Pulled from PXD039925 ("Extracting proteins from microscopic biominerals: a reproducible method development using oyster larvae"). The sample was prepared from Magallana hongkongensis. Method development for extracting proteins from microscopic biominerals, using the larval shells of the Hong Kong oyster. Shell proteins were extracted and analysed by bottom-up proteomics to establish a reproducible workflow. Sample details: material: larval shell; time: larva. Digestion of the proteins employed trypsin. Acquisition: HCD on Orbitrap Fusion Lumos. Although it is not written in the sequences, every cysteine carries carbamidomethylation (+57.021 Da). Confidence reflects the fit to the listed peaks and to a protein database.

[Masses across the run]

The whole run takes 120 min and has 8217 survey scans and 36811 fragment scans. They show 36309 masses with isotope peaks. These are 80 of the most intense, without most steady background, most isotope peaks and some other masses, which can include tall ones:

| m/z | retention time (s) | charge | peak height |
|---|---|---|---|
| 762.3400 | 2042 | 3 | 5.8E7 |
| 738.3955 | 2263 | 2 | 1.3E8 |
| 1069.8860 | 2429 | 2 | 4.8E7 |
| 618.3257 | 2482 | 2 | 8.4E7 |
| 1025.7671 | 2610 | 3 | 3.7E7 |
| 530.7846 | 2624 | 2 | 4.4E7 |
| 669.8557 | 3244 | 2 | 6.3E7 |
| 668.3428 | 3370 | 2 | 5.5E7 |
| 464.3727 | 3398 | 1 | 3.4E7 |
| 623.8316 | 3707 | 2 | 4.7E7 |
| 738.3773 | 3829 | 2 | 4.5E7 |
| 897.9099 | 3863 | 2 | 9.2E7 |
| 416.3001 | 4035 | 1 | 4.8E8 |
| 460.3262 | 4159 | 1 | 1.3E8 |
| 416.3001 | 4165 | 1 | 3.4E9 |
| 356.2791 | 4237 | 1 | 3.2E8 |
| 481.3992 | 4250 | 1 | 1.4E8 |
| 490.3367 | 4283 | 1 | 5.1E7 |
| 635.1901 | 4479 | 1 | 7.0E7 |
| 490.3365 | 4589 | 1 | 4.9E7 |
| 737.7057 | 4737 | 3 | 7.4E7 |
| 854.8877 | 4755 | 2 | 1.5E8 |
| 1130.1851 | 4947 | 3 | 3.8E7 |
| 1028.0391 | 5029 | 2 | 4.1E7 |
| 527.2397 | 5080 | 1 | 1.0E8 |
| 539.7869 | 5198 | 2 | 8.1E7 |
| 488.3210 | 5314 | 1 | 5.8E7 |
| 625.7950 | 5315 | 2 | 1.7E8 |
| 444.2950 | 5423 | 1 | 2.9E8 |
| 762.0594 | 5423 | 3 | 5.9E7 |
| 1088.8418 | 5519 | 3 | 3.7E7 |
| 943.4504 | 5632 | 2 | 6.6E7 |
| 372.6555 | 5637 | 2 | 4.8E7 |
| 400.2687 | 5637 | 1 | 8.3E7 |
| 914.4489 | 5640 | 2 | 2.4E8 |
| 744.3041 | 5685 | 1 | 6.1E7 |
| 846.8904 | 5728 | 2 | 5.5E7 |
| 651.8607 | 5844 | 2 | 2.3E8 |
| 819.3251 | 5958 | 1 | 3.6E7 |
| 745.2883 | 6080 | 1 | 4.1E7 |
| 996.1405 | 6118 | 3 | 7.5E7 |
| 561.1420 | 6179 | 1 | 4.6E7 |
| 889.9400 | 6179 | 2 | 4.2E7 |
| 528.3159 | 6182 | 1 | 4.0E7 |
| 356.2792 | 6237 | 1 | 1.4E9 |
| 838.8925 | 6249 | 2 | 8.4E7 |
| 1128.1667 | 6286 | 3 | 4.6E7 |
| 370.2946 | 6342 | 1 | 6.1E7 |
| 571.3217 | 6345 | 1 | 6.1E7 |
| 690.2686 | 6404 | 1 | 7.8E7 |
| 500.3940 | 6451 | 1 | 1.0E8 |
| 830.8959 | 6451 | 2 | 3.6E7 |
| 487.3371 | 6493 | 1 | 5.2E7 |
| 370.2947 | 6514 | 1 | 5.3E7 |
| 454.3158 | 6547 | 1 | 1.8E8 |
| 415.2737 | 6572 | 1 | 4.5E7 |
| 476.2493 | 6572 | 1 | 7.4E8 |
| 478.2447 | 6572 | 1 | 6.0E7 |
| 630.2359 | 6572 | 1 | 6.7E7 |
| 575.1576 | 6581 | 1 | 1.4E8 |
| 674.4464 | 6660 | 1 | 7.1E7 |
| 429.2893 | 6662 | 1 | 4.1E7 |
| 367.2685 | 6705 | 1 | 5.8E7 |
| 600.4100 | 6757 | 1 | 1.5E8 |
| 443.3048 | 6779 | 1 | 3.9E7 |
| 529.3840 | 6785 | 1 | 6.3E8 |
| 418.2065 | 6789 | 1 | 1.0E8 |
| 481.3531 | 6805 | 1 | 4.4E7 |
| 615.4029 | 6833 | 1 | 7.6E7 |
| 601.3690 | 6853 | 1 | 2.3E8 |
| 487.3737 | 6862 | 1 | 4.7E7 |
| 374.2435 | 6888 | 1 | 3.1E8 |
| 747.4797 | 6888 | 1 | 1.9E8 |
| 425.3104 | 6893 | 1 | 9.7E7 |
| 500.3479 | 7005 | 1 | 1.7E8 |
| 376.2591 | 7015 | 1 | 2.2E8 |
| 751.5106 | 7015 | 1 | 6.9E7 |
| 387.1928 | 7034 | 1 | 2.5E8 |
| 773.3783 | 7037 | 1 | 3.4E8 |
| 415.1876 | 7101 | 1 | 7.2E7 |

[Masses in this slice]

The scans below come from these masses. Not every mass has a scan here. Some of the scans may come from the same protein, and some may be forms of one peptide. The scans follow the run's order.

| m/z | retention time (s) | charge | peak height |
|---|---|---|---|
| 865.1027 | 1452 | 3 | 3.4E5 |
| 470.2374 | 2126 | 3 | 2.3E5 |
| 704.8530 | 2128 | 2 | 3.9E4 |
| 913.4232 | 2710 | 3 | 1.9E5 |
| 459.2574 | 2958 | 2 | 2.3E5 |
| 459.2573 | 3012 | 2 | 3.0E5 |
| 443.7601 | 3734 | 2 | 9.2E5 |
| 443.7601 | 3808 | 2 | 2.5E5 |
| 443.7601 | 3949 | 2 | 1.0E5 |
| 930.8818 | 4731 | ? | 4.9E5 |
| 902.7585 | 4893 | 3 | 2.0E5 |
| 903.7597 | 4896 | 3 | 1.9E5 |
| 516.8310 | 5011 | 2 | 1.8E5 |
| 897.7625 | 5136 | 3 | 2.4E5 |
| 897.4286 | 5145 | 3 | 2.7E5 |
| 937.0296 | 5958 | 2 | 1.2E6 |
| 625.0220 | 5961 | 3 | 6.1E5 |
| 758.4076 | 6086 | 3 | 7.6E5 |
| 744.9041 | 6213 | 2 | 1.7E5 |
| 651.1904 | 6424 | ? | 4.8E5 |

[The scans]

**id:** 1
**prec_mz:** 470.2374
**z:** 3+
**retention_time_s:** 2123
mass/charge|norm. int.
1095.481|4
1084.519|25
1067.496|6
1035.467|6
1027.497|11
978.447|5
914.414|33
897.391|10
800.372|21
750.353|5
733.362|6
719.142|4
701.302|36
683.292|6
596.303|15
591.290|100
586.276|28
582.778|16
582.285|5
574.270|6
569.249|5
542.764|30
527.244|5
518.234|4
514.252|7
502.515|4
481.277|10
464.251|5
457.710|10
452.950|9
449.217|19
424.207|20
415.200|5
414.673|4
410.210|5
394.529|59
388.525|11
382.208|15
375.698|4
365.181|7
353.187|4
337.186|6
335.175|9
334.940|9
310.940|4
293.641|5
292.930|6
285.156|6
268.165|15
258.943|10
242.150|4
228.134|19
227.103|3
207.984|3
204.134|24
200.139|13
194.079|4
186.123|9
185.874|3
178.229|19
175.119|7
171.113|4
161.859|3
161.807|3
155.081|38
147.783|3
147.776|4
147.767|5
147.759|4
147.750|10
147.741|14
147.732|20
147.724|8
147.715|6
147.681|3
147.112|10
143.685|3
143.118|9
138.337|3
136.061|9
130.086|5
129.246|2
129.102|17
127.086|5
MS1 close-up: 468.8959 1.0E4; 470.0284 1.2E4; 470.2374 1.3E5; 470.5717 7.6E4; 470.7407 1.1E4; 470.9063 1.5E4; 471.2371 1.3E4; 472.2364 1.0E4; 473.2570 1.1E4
Fragment annotation: 147.11 = y1, 204.13 = y2, 335.18 = y3, 449.22 = y4, 586.28 = y5, 293.64 = y5++, 701.30 = y6, 800.37 = y7, 914.41 = y8, 457.71 = y8++, 1027.50 = y9, 514.25 = y9++, 1084.52 = y10, 542.76 = y10++, 591.29 = y11++, 394.53 = y11+++, 228.13 = b3, 382.21 = b5, 129.10 = y1-H2O, 130.09 = y1-NH3, 186.12 = y2-H2O, 569.25 = y5-NH3, 683.29 = y6-H2O, 897.39 = y8-NH3, 1067.50 = y10-NH3, 582.29 = y11-H2O++, 582.78 = y11-NH3++, 200.14 = a3, 127.09 = int PG-CO, 143.12 = int GI-CO, 155.08 = int PG, 171.11 = int GI, 268.17 = int GIP, 285.16 = int GLN, 481.28 = int PGLNV, 596.30 = int PGLNVD
Top hit: GGIPGLNVDHNMGK
Assignment confidence: firm
Source protein: Uncharacterized protein (A0A8W8LAI1, Magallana gigas)

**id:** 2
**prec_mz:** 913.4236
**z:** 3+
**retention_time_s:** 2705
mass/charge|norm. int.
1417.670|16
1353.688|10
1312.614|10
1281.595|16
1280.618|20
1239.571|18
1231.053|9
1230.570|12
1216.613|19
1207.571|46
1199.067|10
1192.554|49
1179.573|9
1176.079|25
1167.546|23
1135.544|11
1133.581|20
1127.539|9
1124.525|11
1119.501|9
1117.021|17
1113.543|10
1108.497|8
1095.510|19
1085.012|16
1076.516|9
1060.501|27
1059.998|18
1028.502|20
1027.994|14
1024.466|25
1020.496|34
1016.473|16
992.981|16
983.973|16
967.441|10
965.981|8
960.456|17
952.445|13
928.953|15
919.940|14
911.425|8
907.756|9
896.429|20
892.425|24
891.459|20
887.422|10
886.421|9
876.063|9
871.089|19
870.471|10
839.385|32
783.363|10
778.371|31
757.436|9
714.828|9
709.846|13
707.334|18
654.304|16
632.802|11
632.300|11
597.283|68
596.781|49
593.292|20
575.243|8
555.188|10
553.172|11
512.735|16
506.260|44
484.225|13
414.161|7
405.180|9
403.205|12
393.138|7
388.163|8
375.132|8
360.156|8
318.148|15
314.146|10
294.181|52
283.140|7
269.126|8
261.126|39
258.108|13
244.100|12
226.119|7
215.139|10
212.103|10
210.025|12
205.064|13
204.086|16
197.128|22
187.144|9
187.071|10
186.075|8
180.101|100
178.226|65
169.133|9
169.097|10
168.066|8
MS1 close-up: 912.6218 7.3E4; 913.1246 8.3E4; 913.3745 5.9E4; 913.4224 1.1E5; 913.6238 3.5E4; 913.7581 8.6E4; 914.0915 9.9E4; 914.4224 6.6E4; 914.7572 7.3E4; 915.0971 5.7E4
Fragment annotation: 294.18 = y2, 506.26 = y4, 593.29 = y5, 707.33 = y6, 778.37 = y7, 891.46 = y8, 1020.50 = y9, 1133.58 = y10, 896.43 = y15++, 960.46 = y16++, 1060.00 = y18++, 1167.55 = y20++, 1239.57 = y22++, 261.13 = b2, 318.15 = b3, 405.18 = b4, 1016.47 = b18++, 887.42 = y15-H2O++, 1230.57 = y22-H2O++, 1231.05 = y22-NH3++, 197.13 = b2-CH4SO, 1108.50 = b20-NH3++, 907.76 = p-NH3+++, 314.15 = int NAQ, 360.16 = int PDF, 388.16 = int QQM, 414.16 = int NSPD, 1060.50 = y18++ isotope
Top hit: LM[+15.9949]GSTNAQQMNLHM[+31.9898]IEIANSPDFK
Assignment confidence: tentative
Close rivals: LM[+15.9949]GSTNAQQM[+31.9898]NLHMIEIANSPDFK (speculative)
The doubt is over which residue is modified.
Source protein: Uncharacterized protein (A0A8W8LAI1, Magallana gigas)

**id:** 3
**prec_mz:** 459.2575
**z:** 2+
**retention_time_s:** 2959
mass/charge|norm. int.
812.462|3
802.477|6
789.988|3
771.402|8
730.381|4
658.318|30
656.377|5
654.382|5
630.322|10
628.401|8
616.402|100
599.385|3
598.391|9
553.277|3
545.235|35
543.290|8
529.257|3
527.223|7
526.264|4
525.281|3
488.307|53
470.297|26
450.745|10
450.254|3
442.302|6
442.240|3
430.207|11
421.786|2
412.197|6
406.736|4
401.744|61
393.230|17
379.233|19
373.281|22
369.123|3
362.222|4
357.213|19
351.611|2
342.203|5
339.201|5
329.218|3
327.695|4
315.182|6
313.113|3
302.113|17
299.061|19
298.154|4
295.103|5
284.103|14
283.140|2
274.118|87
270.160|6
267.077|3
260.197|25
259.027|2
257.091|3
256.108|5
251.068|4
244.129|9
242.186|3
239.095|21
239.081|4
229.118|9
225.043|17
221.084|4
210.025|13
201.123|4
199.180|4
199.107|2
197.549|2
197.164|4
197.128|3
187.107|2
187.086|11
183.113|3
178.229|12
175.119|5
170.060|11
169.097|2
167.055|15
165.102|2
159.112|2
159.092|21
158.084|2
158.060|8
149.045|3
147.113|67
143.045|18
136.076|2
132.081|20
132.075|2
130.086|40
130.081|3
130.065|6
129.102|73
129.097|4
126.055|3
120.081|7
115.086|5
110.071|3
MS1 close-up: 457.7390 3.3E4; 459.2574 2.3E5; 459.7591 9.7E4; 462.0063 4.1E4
Fragment annotation: 147.11 = y1, 260.20 = y2, 373.28 = y3, 488.31 = y4, 616.40 = y5, 802.48 = y6, 401.74 = y6++, 302.11 = b2, 430.21 = b3, 545.24 = b4, 658.32 = b5, 771.40 = b6, 129.10 = y1-H2O, 130.09 = y1-NH3, 242.19 = y2-H2O, 470.30 = y4-H2O, 598.39 = y5-H2O, 393.23 = y6-NH3++, 284.10 = b2-H2O, 412.20 = b3-H2O, 527.22 = b4-H2O, 274.12 = a2, 630.32 = a5, 450.25 = p-H2O++, 450.75 = p-NH3++, 201.12 = int DI-CO, 229.12 = int DI, 244.13 = int KD, 315.18 = int WK, 342.20 = int DIL, 357.21 = int KDI, 543.29 = int WKDI, 159.09 = Imm-W
Top hit: DWKDILK
Assignment confidence: firm
Source protein: Uncharacterized protein (A0A8W8LAI1, Magallana gigas)

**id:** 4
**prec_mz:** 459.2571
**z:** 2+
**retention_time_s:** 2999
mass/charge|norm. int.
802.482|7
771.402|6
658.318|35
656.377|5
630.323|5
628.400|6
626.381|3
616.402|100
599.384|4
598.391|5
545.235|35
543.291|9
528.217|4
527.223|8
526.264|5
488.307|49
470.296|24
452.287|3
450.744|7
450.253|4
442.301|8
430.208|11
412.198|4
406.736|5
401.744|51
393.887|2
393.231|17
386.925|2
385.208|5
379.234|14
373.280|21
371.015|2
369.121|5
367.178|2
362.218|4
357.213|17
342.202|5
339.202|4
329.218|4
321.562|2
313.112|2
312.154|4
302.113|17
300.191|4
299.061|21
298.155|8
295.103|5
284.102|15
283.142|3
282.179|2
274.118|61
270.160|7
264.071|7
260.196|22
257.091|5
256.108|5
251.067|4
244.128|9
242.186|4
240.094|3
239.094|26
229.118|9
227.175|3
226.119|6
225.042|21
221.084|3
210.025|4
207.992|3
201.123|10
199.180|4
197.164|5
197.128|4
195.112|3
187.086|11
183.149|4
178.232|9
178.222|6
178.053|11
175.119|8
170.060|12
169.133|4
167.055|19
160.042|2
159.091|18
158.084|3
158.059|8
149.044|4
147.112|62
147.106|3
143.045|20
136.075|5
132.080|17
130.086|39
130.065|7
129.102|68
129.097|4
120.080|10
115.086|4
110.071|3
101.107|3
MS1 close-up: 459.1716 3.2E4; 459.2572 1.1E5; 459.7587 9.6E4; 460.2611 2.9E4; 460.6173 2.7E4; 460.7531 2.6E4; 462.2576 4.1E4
Same precursor as scan 3. The peaks in common include scan 3's b6, y1, y2, y3, y4, y5, y6 and y6++.
Fragment annotation: 147.11 = y1, 260.20 = y2, 373.28 = y3, 488.31 = y4, 616.40 = y5, 802.48 = y6, 401.74 = y6++, 302.11 = b2, 430.21 = b3, 545.24 = b4, 658.32 = b5, 771.40 = b6, 129.10 = y1-H2O, 130.09 = y1-NH3, 242.19 = y2-H2O, 470.30 = y4-H2O, 598.39 = y5-H2O, 300.19 = y5-NH3++, 393.23 = y6-NH3++, 284.10 = b2-H2O, 412.20 = b3-H2O, 527.22 = b4-H2O, 274.12 = a2, 630.32 = a5, 450.25 = p-H2O++, 450.74 = p-NH3++, 199.18 = int IL-CO, 201.12 = int DI-CO, 227.18 = int IL, 229.12 = int DI, 244.13 = int KD, 342.20 = int DIL, 357.21 = int KDI, 543.29 = int WKDI, 101.11 = Imm-K, 159.09 = Imm-W
Top hit: DWKDILK
Assignment confidence: firm
Source protein: Uncharacterized protein (A0A8W8LAI1, Magallana gigas)

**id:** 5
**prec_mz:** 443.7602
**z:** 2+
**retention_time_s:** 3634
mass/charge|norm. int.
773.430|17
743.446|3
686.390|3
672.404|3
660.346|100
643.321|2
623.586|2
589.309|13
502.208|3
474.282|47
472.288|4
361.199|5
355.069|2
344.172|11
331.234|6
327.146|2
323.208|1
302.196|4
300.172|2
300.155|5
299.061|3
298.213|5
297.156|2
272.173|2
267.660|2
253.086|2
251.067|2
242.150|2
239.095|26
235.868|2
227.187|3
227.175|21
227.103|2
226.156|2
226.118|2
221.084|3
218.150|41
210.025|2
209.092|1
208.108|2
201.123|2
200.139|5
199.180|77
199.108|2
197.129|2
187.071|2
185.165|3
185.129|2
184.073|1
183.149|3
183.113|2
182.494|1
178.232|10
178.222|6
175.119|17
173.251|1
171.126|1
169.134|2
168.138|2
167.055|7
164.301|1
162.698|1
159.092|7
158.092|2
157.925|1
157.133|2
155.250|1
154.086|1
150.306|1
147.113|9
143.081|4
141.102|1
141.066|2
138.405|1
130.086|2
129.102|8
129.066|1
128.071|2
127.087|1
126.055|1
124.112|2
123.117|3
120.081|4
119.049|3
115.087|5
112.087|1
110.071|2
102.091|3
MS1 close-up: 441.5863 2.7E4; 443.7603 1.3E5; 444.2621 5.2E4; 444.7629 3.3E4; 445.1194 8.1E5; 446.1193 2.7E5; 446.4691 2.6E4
Fragment annotation: 175.12 = y1, 361.20 = y2, 474.28 = y3, 589.31 = y4, 660.35 = y5, 773.43 = y6, 227.18 = b2, 298.21 = b3, 158.09 = y1-NH3, 344.17 = y2-NH3, 643.32 = y5-NH3, 199.18 = a2, 157.13 = int IA-CO, 185.13 = int IA, 187.07 = int AD, 272.17 = int LW-CO, 300.16 = int IAD, 300.17 = int LW, 112.09 = Imm-R-NH3, 159.09 = Imm-W
Top hit: LIADLWR
Assignment confidence: good
Source protein: Uncharacterized protein (A0A8W8LAI1, Magallana gigas)

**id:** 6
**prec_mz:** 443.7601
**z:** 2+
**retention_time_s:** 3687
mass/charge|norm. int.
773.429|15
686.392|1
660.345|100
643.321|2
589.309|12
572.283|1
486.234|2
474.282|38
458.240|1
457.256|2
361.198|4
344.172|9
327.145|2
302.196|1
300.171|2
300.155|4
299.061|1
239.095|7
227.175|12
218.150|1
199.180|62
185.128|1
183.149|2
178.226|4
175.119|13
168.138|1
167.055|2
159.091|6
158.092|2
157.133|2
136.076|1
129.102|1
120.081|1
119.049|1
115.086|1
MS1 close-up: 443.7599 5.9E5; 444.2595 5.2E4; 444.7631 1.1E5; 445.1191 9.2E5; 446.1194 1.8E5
Same precursor as scan 5. The peaks in common include scan 5's b2, y1, y2, y3, y4, y5 and y6.
Fragment annotation: 175.12 = y1, 361.20 = y2, 474.28 = y3, 589.31 = y4, 660.35 = y5, 773.43 = y6, 227.18 = b2, 158.09 = y1-NH3, 344.17 = y2-NH3, 457.26 = y3-NH3, 572.28 = y4-NH3, 643.32 = y5-NH3, 199.18 = a2, 157.13 = int IA-CO, 185.13 = int IA, 300.16 = int IAD, 300.17 = int LW, 486.23 = int ADLW, 159.09 = Imm-W
Top hit: LIADLWR
Assignment confidence: good
Source protein: Uncharacterized protein (A0A8W8LAI1, Magallana gigas)

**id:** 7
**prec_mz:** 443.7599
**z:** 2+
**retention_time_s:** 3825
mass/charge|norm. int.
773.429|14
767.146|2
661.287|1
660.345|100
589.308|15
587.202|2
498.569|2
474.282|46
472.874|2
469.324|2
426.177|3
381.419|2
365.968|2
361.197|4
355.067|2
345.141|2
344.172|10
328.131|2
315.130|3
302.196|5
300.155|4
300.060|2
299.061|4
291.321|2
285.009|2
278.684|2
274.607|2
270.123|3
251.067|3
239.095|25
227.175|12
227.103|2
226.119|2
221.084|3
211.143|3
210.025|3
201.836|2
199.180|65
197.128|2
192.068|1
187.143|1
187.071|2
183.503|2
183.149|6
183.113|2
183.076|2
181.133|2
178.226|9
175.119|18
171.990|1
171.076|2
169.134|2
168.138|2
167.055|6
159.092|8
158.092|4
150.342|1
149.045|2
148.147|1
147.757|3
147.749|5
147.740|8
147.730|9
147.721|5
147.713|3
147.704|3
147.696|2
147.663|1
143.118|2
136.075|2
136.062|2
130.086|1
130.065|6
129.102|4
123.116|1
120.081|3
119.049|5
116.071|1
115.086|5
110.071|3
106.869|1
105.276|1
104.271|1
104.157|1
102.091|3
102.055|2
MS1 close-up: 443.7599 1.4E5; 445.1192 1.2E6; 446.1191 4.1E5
The same precursor as scan 6, but 2 min later. The peaks in common include scan 6's b2, y1, y2, y3, y4, y5 and y6.
Fragment annotation: 175.12 = y1, 361.20 = y2, 474.28 = y3, 589.31 = y4, 660.35 = y5, 773.43 = y6, 227.18 = b2, 158.09 = y1-NH3, 344.17 = y2-NH3, 199.18 = a2, 187.07 = int AD, 300.16 = int IAD, 159.09 = Imm-W
Top hit: LIADLWR
Assignment confidence: firm
Source protein: Uncharacterized protein (A0A8W8LAI1, Magallana gigas)

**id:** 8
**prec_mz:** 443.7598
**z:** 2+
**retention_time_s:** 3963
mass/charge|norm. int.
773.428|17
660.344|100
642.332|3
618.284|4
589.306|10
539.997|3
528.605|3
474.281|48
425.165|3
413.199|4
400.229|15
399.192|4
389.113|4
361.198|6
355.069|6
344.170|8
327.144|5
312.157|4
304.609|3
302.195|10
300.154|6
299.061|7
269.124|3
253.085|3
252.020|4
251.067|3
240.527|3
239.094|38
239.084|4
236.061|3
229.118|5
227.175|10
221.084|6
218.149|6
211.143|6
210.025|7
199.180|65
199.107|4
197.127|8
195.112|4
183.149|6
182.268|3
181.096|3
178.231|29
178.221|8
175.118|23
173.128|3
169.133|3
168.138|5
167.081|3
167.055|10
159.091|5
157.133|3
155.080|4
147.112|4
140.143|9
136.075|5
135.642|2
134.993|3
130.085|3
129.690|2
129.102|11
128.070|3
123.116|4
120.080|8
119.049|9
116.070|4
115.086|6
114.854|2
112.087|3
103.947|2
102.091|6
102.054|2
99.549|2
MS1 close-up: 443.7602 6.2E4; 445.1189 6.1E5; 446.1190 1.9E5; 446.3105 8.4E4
Same precursor as scan 7, but 2 min later. Shared peaks include scan 7's b2, y1, y2, y3, y4, y5 and y6.
Fragment annotation: 175.12 = y1, 361.20 = y2, 474.28 = y3, 589.31 = y4, 660.34 = y5, 773.43 = y6, 227.18 = b2, 344.17 = y2-NH3, 642.33 = y5-H2O, 199.18 = a2, 229.12 = int DL, 300.15 = int IAD, 112.09 = Imm-R-NH3, 159.09 = Imm-W
Top hit: LIADLWR
Assignment confidence: firm
Source protein: Uncharacterized protein (A0A8W8LAI1, Magallana gigas)

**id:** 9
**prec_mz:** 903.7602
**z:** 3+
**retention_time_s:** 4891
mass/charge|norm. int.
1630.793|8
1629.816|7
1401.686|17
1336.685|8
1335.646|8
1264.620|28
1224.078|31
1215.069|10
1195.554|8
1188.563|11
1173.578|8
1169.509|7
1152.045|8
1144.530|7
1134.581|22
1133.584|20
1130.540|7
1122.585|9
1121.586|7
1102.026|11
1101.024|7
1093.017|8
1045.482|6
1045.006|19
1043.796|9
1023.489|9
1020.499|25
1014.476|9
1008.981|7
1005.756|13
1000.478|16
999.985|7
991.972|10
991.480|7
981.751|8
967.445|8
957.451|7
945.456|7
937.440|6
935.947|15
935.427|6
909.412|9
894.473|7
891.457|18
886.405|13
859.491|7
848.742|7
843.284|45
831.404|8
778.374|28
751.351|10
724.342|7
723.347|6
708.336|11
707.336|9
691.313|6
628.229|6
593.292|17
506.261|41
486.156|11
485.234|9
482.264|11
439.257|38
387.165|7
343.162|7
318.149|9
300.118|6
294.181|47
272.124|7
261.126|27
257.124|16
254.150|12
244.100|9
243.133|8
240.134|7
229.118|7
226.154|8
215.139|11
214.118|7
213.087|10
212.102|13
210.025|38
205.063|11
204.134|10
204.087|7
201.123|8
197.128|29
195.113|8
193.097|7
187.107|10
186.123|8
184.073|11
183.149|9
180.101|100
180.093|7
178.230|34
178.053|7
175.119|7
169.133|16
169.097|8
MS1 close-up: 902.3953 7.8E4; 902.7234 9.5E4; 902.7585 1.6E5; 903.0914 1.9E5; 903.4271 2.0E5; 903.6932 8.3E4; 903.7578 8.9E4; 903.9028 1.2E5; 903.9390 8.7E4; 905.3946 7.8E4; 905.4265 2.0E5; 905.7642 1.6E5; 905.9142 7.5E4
Fragment annotation: 294.18 = y2, 506.26 = y4, 593.29 = y5, 707.34 = y6, 778.37 = y7, 891.46 = y8, 1020.50 = y9, 1133.58 = y10, 1264.62 = y11, 1401.69 = y12, 1008.98 = y17++, 1152.05 = y20++, 1195.55 = y21++, 1224.08 = y22++, 261.13 = b2, 318.15 = b3, 691.31 = b7, 935.95 = y16-H2O++, 999.99 = y17-H2O++, 1093.02 = y19-NH3++, 1215.07 = y22-H2O++, 197.13 = b2-CH4SO, 254.15 = b3-CH4SO, 387.17 = b4-H2O, 300.12 = int SPD, 708.34 = y6 isotope, 1000.48 = y17-H2O++ isotope, 1134.58 = y10 isotope
Top hit: LM[+15.9949]GSTNAQQMN[+0.9840]LHMIEIANSPDFK picked at isotope +2
Assignment confidence: fair
Close rivals: LM[+15.9949]GSTNAQ[+0.9840]QMNLHMIEIANSPDFK picked at isotope +2 (speculative); LM[+15.9949]GSTNAQQ[+0.9840]MNLHMIEIANSPDFK picked at isotope +2 (speculative)
Source protein: Uncharacterized protein (A0A8W8LAI1, Magallana gigas)

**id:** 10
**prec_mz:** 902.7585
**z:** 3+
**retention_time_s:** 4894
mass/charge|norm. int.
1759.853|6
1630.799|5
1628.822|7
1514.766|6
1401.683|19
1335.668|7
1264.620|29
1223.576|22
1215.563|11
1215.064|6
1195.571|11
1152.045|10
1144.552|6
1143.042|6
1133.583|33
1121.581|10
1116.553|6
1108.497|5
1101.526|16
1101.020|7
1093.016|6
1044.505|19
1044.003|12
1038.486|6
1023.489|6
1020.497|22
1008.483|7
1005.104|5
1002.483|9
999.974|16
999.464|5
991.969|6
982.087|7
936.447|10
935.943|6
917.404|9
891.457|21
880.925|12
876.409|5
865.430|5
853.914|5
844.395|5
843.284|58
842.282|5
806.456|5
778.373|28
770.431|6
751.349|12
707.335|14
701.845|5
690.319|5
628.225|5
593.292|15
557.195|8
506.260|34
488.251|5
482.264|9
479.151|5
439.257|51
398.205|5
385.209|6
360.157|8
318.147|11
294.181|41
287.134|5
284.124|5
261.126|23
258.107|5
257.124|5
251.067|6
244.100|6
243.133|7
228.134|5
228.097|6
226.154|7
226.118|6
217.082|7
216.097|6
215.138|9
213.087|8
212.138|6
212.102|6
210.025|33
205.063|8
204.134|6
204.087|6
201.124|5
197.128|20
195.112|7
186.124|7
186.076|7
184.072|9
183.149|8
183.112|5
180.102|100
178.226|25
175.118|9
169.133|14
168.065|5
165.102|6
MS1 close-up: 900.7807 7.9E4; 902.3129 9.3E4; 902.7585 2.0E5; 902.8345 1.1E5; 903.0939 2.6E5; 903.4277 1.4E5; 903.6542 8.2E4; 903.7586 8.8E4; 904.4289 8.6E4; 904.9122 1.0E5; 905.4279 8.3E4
Fragment annotation: 294.18 = y2, 506.26 = y4, 593.29 = y5, 707.34 = y6, 778.37 = y7, 891.46 = y8, 1020.50 = y9, 1133.58 = y10, 1264.62 = y11, 1401.68 = y12, 1514.77 = y13, 1628.82 = y14, 1759.85 = y15, 1008.48 = y17++, 1044.00 = y18++, 1223.58 = y22++, 261.13 = b2, 318.15 = b3, 1101.02 = b20++, 488.25 = y4-H2O, 1002.48 = y9-H2O, 1116.55 = y10-NH3, 935.94 = y16-NH3++, 999.97 = y17-NH3++, 1143.04 = y20-NH3++, 1215.06 = y22-NH3++, 197.13 = b2-CH4SO, 287.13 = int TNA, 360.16 = int PDF, 936.45 = y16-NH3++ isotope, 1044.51 = y18++ isotope, 1101.53 = b20++ isotope, 1215.56 = y22-NH3++ isotope
Top hit: LM[+15.9949]GSTNAQQMNLHMIEIANSPDFK
Assignment confidence: firm
Source protein: Uncharacterized protein (A0A8W8LAI1, Magallana gigas)

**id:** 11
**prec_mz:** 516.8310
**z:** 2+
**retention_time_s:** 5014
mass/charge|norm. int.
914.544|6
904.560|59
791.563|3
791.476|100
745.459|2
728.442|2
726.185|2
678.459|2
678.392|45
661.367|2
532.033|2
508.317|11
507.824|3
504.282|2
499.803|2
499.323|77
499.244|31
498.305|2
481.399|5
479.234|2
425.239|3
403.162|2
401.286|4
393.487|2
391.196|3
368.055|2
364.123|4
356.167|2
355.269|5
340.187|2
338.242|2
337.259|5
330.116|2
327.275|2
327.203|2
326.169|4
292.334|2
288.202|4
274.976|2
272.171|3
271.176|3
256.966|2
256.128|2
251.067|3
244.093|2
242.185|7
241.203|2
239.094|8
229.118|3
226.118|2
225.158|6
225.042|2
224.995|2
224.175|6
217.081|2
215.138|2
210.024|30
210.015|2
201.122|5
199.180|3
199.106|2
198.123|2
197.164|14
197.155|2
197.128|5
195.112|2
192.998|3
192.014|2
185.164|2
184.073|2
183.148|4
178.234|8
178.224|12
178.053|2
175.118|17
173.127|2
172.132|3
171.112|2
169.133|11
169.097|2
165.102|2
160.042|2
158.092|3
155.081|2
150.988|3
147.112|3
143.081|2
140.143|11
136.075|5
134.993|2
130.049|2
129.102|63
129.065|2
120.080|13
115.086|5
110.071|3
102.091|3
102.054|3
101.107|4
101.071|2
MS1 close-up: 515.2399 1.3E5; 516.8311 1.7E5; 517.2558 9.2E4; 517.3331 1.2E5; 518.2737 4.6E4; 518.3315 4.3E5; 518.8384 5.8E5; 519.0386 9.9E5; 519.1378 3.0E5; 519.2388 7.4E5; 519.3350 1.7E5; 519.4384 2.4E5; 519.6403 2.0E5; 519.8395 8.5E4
Fragment annotation: 175.12 = y1, 288.20 = y2, 401.29 = y3, 678.39 = y5, 791.48 = y6, 904.56 = y7, 242.19 = b2, 355.27 = b3, 745.46 = b6, 158.09 = y1-NH3, 271.18 = y2-NH3, 498.31 = y4-NH3, 661.37 = y5-NH3, 224.18 = b2-H2O, 225.16 = b2-NH3, 337.26 = b3-H2O, 338.24 = b3-NH3, 101.11 = a1, 327.28 = a3, 507.82 = p-H2O++, 508.32 = p-NH3++, 391.20 = int LYN, 504.28 = int LLYN, 136.08 = Imm-Y
Top hit: KLLYNLLR
Assignment confidence: good
Source protein: Uncharacterized protein (A0A8W8LAI1, Magallana gigas)

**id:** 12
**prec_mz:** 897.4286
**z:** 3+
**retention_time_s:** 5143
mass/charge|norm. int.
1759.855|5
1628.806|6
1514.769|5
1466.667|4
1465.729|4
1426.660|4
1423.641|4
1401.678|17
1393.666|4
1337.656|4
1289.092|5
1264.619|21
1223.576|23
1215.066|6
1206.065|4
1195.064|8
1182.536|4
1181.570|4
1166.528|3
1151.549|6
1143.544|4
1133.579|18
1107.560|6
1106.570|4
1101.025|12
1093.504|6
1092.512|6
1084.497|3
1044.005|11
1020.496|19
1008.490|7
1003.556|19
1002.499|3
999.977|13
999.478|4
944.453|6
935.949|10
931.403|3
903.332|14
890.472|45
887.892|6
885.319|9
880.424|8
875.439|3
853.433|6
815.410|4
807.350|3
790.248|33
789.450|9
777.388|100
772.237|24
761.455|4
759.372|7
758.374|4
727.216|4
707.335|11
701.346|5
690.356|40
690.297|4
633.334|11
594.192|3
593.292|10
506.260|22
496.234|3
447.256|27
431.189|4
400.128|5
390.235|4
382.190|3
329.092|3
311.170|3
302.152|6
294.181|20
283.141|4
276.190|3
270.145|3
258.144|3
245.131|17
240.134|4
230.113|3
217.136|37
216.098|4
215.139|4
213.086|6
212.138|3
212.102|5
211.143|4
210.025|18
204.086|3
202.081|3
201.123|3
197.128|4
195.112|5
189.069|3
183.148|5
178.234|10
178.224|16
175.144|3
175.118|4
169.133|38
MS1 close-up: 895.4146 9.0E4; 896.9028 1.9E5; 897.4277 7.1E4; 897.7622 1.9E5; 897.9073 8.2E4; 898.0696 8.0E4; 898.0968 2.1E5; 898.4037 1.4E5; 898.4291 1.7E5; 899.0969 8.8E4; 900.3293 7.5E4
Relative to scan 10, the neutral mass is about 15.99 Da lighter. Shared peaks include that scan's y11, y12, y13, y14, y15, y17++, y18++ and y22++. Shifted by that mass: that scan's b2 to 245.13, b3 to 302.15.
Fragment annotation: 294.18 = y2, 506.26 = y4, 593.29 = y5, 707.34 = y6, 1020.50 = y9, 1133.58 = y10, 1264.62 = y11, 1401.68 = y12, 701.35 = y12++, 1514.77 = y13, 1628.81 = y14, 1759.86 = y15, 880.42 = y15++, 944.45 = y16++, 1008.49 = y17++, 1044.01 = y18++, 1101.03 = y19++, 1151.55 = y20++, 1195.06 = y21++, 1223.58 = y22++, 1289.09 = y23++, 245.13 = b2, 302.15 = b3, 1426.66 = b13, 935.95 = y16-NH3++, 999.48 = y17-H2O++, 999.98 = y17-NH3++, 1092.51 = y19-NH3++, 1215.07 = y22-NH3++, 1084.50 = b20-NH3++, 217.14 = a2, 382.19 = int LHM, 496.23 = int MNLH
Top hit: LMGSTNAQQMNLHMIEIANSPDFK
Assignment confidence: firm
Source protein: Uncharacterized protein (A0A8W8LAI1, Magallana gigas)

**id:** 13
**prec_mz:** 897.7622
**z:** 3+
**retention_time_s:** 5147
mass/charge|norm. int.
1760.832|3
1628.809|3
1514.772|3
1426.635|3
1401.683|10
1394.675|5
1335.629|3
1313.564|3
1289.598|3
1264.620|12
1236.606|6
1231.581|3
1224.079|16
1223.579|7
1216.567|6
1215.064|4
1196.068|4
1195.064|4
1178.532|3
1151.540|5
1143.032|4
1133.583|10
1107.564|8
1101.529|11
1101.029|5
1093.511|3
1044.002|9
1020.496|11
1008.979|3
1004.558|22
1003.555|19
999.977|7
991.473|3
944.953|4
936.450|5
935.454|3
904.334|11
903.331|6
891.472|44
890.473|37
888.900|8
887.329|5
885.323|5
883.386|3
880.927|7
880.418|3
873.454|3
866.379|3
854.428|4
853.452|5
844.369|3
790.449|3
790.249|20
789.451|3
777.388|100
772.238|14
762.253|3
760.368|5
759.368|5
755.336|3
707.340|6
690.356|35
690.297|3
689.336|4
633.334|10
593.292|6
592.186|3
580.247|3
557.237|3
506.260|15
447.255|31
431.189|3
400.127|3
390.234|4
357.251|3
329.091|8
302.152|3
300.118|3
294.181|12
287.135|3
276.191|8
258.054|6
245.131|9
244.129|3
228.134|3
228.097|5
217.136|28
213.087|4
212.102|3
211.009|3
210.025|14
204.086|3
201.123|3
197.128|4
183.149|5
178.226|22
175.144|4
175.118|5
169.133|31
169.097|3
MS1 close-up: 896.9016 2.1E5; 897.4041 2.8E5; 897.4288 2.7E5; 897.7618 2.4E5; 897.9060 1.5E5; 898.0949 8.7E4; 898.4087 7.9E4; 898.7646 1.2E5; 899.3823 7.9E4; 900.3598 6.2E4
Fragment annotation: 294.18 = y2, 506.26 = y4, 593.29 = y5, 707.34 = y6, 1020.50 = y9, 1133.58 = y10, 1264.62 = y11, 1401.68 = y12, 1514.77 = y13, 1628.81 = y14, 880.42 = y15++, 1044.00 = y18++, 1101.03 = y19++, 1151.54 = y20++, 1195.06 = y21++, 1223.58 = y22++, 245.13 = b2, 302.15 = b3, 1289.60 = b12, 760.37 = y7-H2O, 873.45 = y8-H2O, 935.45 = y16-H2O++, 999.98 = y17-NH3++, 1143.03 = y20-NH3++, 1215.06 = y22-NH3++, 217.14 = a2, 287.14 = int TNA, 300.12 = int SPD, 880.93 = y15++ isotope, 1101.53 = y19++ isotope, 1224.08 = y22++ isotope
Top hit: LMGSTNAQQMNLHMIEIANSPDFK picked at isotope +1
Assignment confidence: firm
Source protein: Uncharacterized protein (A0A8W8LAI1, Magallana gigas)

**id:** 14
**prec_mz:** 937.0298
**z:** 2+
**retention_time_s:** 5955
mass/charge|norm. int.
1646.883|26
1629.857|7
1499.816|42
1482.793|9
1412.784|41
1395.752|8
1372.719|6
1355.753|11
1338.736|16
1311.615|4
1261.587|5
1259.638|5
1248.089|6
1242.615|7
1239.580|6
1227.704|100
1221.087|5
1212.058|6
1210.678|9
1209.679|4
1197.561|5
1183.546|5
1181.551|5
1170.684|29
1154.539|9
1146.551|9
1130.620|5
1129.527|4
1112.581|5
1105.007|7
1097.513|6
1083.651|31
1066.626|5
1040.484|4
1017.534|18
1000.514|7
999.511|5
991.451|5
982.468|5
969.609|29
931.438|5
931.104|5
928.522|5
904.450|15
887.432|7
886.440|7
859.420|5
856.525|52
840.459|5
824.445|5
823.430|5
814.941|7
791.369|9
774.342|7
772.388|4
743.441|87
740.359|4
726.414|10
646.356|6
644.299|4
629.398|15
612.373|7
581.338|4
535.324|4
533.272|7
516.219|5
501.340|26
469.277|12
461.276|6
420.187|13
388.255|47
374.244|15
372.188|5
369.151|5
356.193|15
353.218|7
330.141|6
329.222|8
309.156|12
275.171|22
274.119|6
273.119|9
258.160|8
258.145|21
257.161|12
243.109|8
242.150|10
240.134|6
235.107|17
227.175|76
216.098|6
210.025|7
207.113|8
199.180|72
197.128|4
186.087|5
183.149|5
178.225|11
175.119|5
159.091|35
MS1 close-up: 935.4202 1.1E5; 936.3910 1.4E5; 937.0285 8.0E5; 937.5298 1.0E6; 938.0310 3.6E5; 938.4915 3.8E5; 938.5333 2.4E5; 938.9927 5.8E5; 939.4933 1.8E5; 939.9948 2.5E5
Fragment annotation: 275.17 = y2, 388.26 = y3, 501.34 = y4, 629.40 = y5, 743.44 = y6, 856.53 = y7, 969.61 = y8, 1083.65 = y9, 1170.68 = y10, 1227.70 = y11, 1355.75 = y12, 1412.78 = y13, 1499.82 = y14, 1646.88 = y15, 227.18 = b2, 374.24 = b3, 461.28 = b4, 646.36 = b6, 904.45 = b9, 1017.53 = b10, 1130.62 = b11, 1372.72 = b13, 257.16 = y2-H2O, 258.15 = y2-NH3, 612.37 = y5-NH3, 726.41 = y6-NH3, 1066.63 = y9-NH3, 1210.68 = y11-NH3, 1338.74 = y12-NH3, 1395.75 = y13-NH3, 1482.79 = y14-NH3, 1629.86 = y15-NH3, 814.94 = y15-H2O++, 886.44 = b9-H2O, 887.43 = b9-NH3, 1000.51 = b10-NH3, 199.18 = a2, 928.52 = p-NH3++, 186.09 = int GQ, 207.11 = int FS-CO, 235.11 = int FS, 242.15 = int QI, 243.11 = int NQ, 273.12 = int SGQ, 330.14 = int SGQG, 356.19 = int INQ, 372.19 = int GSNL, 420.19 = int FSGQ, 469.28 = int LINQ
Top hit: IIFSGQGSNLINQILQK
Assignment confidence: firm
Source protein: Uncharacterized protein (A0A8W8LAI1, Magallana gigas)

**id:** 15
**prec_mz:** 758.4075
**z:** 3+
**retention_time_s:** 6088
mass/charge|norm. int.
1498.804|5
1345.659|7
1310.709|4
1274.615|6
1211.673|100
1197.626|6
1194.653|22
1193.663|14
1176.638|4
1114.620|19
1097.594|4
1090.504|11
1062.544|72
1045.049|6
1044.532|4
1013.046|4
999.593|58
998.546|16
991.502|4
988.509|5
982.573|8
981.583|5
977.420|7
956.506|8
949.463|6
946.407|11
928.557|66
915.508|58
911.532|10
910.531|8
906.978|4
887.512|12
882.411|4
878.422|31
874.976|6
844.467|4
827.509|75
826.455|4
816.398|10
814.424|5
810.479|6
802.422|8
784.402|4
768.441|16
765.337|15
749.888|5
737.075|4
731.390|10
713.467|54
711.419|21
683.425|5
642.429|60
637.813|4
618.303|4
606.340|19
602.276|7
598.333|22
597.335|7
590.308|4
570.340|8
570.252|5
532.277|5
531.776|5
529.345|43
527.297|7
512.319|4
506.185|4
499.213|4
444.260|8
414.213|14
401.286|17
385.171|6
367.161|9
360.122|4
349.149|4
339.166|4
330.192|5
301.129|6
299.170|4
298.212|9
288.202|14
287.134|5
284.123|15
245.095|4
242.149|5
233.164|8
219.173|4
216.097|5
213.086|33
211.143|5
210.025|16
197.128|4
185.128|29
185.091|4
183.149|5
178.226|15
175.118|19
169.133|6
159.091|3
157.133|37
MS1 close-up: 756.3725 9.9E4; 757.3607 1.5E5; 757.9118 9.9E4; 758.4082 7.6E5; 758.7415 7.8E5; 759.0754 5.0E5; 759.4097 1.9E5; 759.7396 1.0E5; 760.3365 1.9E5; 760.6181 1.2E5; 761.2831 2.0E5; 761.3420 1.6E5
Fragment annotation: 175.12 = y1, 288.20 = y2, 401.29 = y3, 529.35 = y4, 642.43 = y5, 713.47 = y6, 827.51 = y7, 928.56 = y8, 999.59 = y9, 1114.62 = y10, 1211.67 = y11, 606.34 = y11++, 906.98 = y16++, 988.51 = y17++, 1045.05 = y18++, 185.13 = b2, 298.21 = b3, 598.33 = b5, 711.42 = b6, 768.44 = b7, 915.51 = b8, 1062.54 = b9, 531.78 = b9++, 1274.62 = b11, 637.81 = b11++, 1345.66 = b12, 816.40 = b15++, 512.32 = y4-NH3, 810.48 = y7-NH3, 911.53 = y8-NH3, 981.58 = y9-H2O, 982.57 = y9-NH3, 1097.59 = y10-NH3, 1193.66 = y11-H2O, 1194.65 = y11-NH3, 597.34 = y11-H2O++, 1498.80 = y14-CH4SO, 874.98 = y16-CH4SO++, 956.51 = y17-CH4SO++, 1013.05 = y18-CH4SO++, 998.55 = b9-CH4SO, 1044.53 = b9-H2O, 157.13 = a2, 570.34 = a5, 683.43 = a6, 887.51 = a8, 737.08 = p-CH4SO+++, 185.09 = int PD-CO, 213.09 = int PD, 216.10 = int TN, 242.15 = int LQ, 245.10 = int M[+15.9949]P, 284.12 = int PDA, 287.13 = int ATN, 299.17 = int NAL, 301.13 = int YH, 360.12 = int M[+15.9949]PD, 385.17 = int PDAT, 414.21 = int LYH, 499.21 = int PDATN, 527.30 = int LLYH, 570.25 = int PDATNA, 532.28 = b9++ isotope
Top hit: ALLYHLGFM[+15.9949]PDATNALQILR
Assignment confidence: firm
Source protein: Uncharacterized protein (A0A8W8LAI1, Magallana gigas)

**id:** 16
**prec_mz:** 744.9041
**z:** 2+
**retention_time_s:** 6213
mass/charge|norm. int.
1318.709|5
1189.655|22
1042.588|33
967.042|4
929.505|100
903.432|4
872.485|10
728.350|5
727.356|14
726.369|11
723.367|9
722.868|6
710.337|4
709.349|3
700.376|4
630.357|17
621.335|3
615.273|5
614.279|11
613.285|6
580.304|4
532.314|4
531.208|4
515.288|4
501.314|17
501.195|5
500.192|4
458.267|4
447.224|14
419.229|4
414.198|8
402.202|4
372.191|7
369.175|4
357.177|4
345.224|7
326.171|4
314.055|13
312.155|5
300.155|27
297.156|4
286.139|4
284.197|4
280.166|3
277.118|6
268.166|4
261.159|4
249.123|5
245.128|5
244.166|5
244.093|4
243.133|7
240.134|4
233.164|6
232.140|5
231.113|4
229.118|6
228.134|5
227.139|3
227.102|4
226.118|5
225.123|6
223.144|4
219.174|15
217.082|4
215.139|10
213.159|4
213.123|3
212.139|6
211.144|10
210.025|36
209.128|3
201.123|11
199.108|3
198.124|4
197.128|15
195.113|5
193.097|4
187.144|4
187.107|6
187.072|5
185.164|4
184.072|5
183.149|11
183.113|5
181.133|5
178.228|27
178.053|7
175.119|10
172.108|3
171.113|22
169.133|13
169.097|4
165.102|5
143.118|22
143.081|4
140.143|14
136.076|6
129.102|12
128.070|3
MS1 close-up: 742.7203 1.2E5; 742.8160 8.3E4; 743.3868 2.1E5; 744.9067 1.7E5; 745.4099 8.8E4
Fragment annotation: 175.12 = y1, 232.14 = y2, 345.22 = y3, 501.31 = y5, 630.36 = y6, 872.49 = y8, 929.51 = y9, 1042.59 = y10, 1189.66 = y11, 1318.71 = y12, 171.11 = b2, 300.16 = b3, 447.22 = b4, 143.12 = a2, 419.23 = a4, 286.14 = int EGV
Top hit: GIEFLGEIEGVLGR
Assignment confidence: firm
Source protein: Uncharacterized protein (A0A8W8LAI1, Magallana gigas)

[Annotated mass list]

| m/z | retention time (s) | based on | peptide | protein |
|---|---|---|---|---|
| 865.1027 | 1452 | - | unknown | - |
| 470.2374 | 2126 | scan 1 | GGIPGLNVDHNMGK | Uncharacterized protein (A0A8W8LAI1) |
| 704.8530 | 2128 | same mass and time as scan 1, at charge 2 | GGIPGLNVDHNMGK | Uncharacterized protein (A0A8W8LAI1) |
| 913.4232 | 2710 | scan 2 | LM[+15.9949]GSTNAQQMNLHM[+31.9898]IEIANSPDFK (site uncertain) | Uncharacterized protein (A0A8W8LAI1) |
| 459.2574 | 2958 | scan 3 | DWKDILK | Uncharacterized protein (A0A8W8LAI1) |
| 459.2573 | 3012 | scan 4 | DWKDILK | Uncharacterized protein (A0A8W8LAI1) |
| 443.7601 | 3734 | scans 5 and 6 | LIADLWR | Uncharacterized protein (A0A8W8LAI1) |
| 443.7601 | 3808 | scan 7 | LIADLWR | Uncharacterized protein (A0A8W8LAI1) |
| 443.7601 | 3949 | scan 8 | LIADLWR | Uncharacterized protein (A0A8W8LAI1) |
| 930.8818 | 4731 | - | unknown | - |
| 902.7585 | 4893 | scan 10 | LM[+15.9949]GSTNAQQMNLHMIEIANSPDFK | Uncharacterized protein (A0A8W8LAI1) |
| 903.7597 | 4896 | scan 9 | LM[+15.9949]GSTNAQQMN[+0.9840]LHMIEIANSPDFK picked at isotope +2 (uncertain) | Uncharacterized protein (A0A8W8LAI1) |
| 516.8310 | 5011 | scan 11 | KLLYNLLR | Uncharacterized protein (A0A8W8LAI1) |
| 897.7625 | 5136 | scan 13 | LMGSTNAQQMNLHMIEIANSPDFK picked at isotope +1 | Uncharacterized protein (A0A8W8LAI1) |
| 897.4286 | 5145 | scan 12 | LMGSTNAQQMNLHMIEIANSPDFK | Uncharacterized protein (A0A8W8LAI1) |
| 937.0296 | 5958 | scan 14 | IIFSGQGSNLINQILQK | Uncharacterized protein (A0A8W8LAI1) |
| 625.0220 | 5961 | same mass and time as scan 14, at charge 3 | IIFSGQGSNLINQILQK | Uncharacterized protein (A0A8W8LAI1) |
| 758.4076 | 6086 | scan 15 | ALLYHLGFM[+15.9949]PDATNALQILR | Uncharacterized protein (A0A8W8LAI1) |
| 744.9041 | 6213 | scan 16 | GIEFLGEIEGVLGR | Uncharacterized protein (A0A8W8LAI1) |
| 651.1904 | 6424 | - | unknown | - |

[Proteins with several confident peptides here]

- Scans 1, 2, 3, 4, 5, 6, 7, 8, 9, 10, 11, 12, 13, 14, 15 and 16: 8 peptides of Uncharacterized protein (A0A8W8LAI1, Magallana gigas). These scans cover residues 1157-1217, 1229-1236, 1276-1296, 1308-1314 and 1326-1339 of its 2493 residues.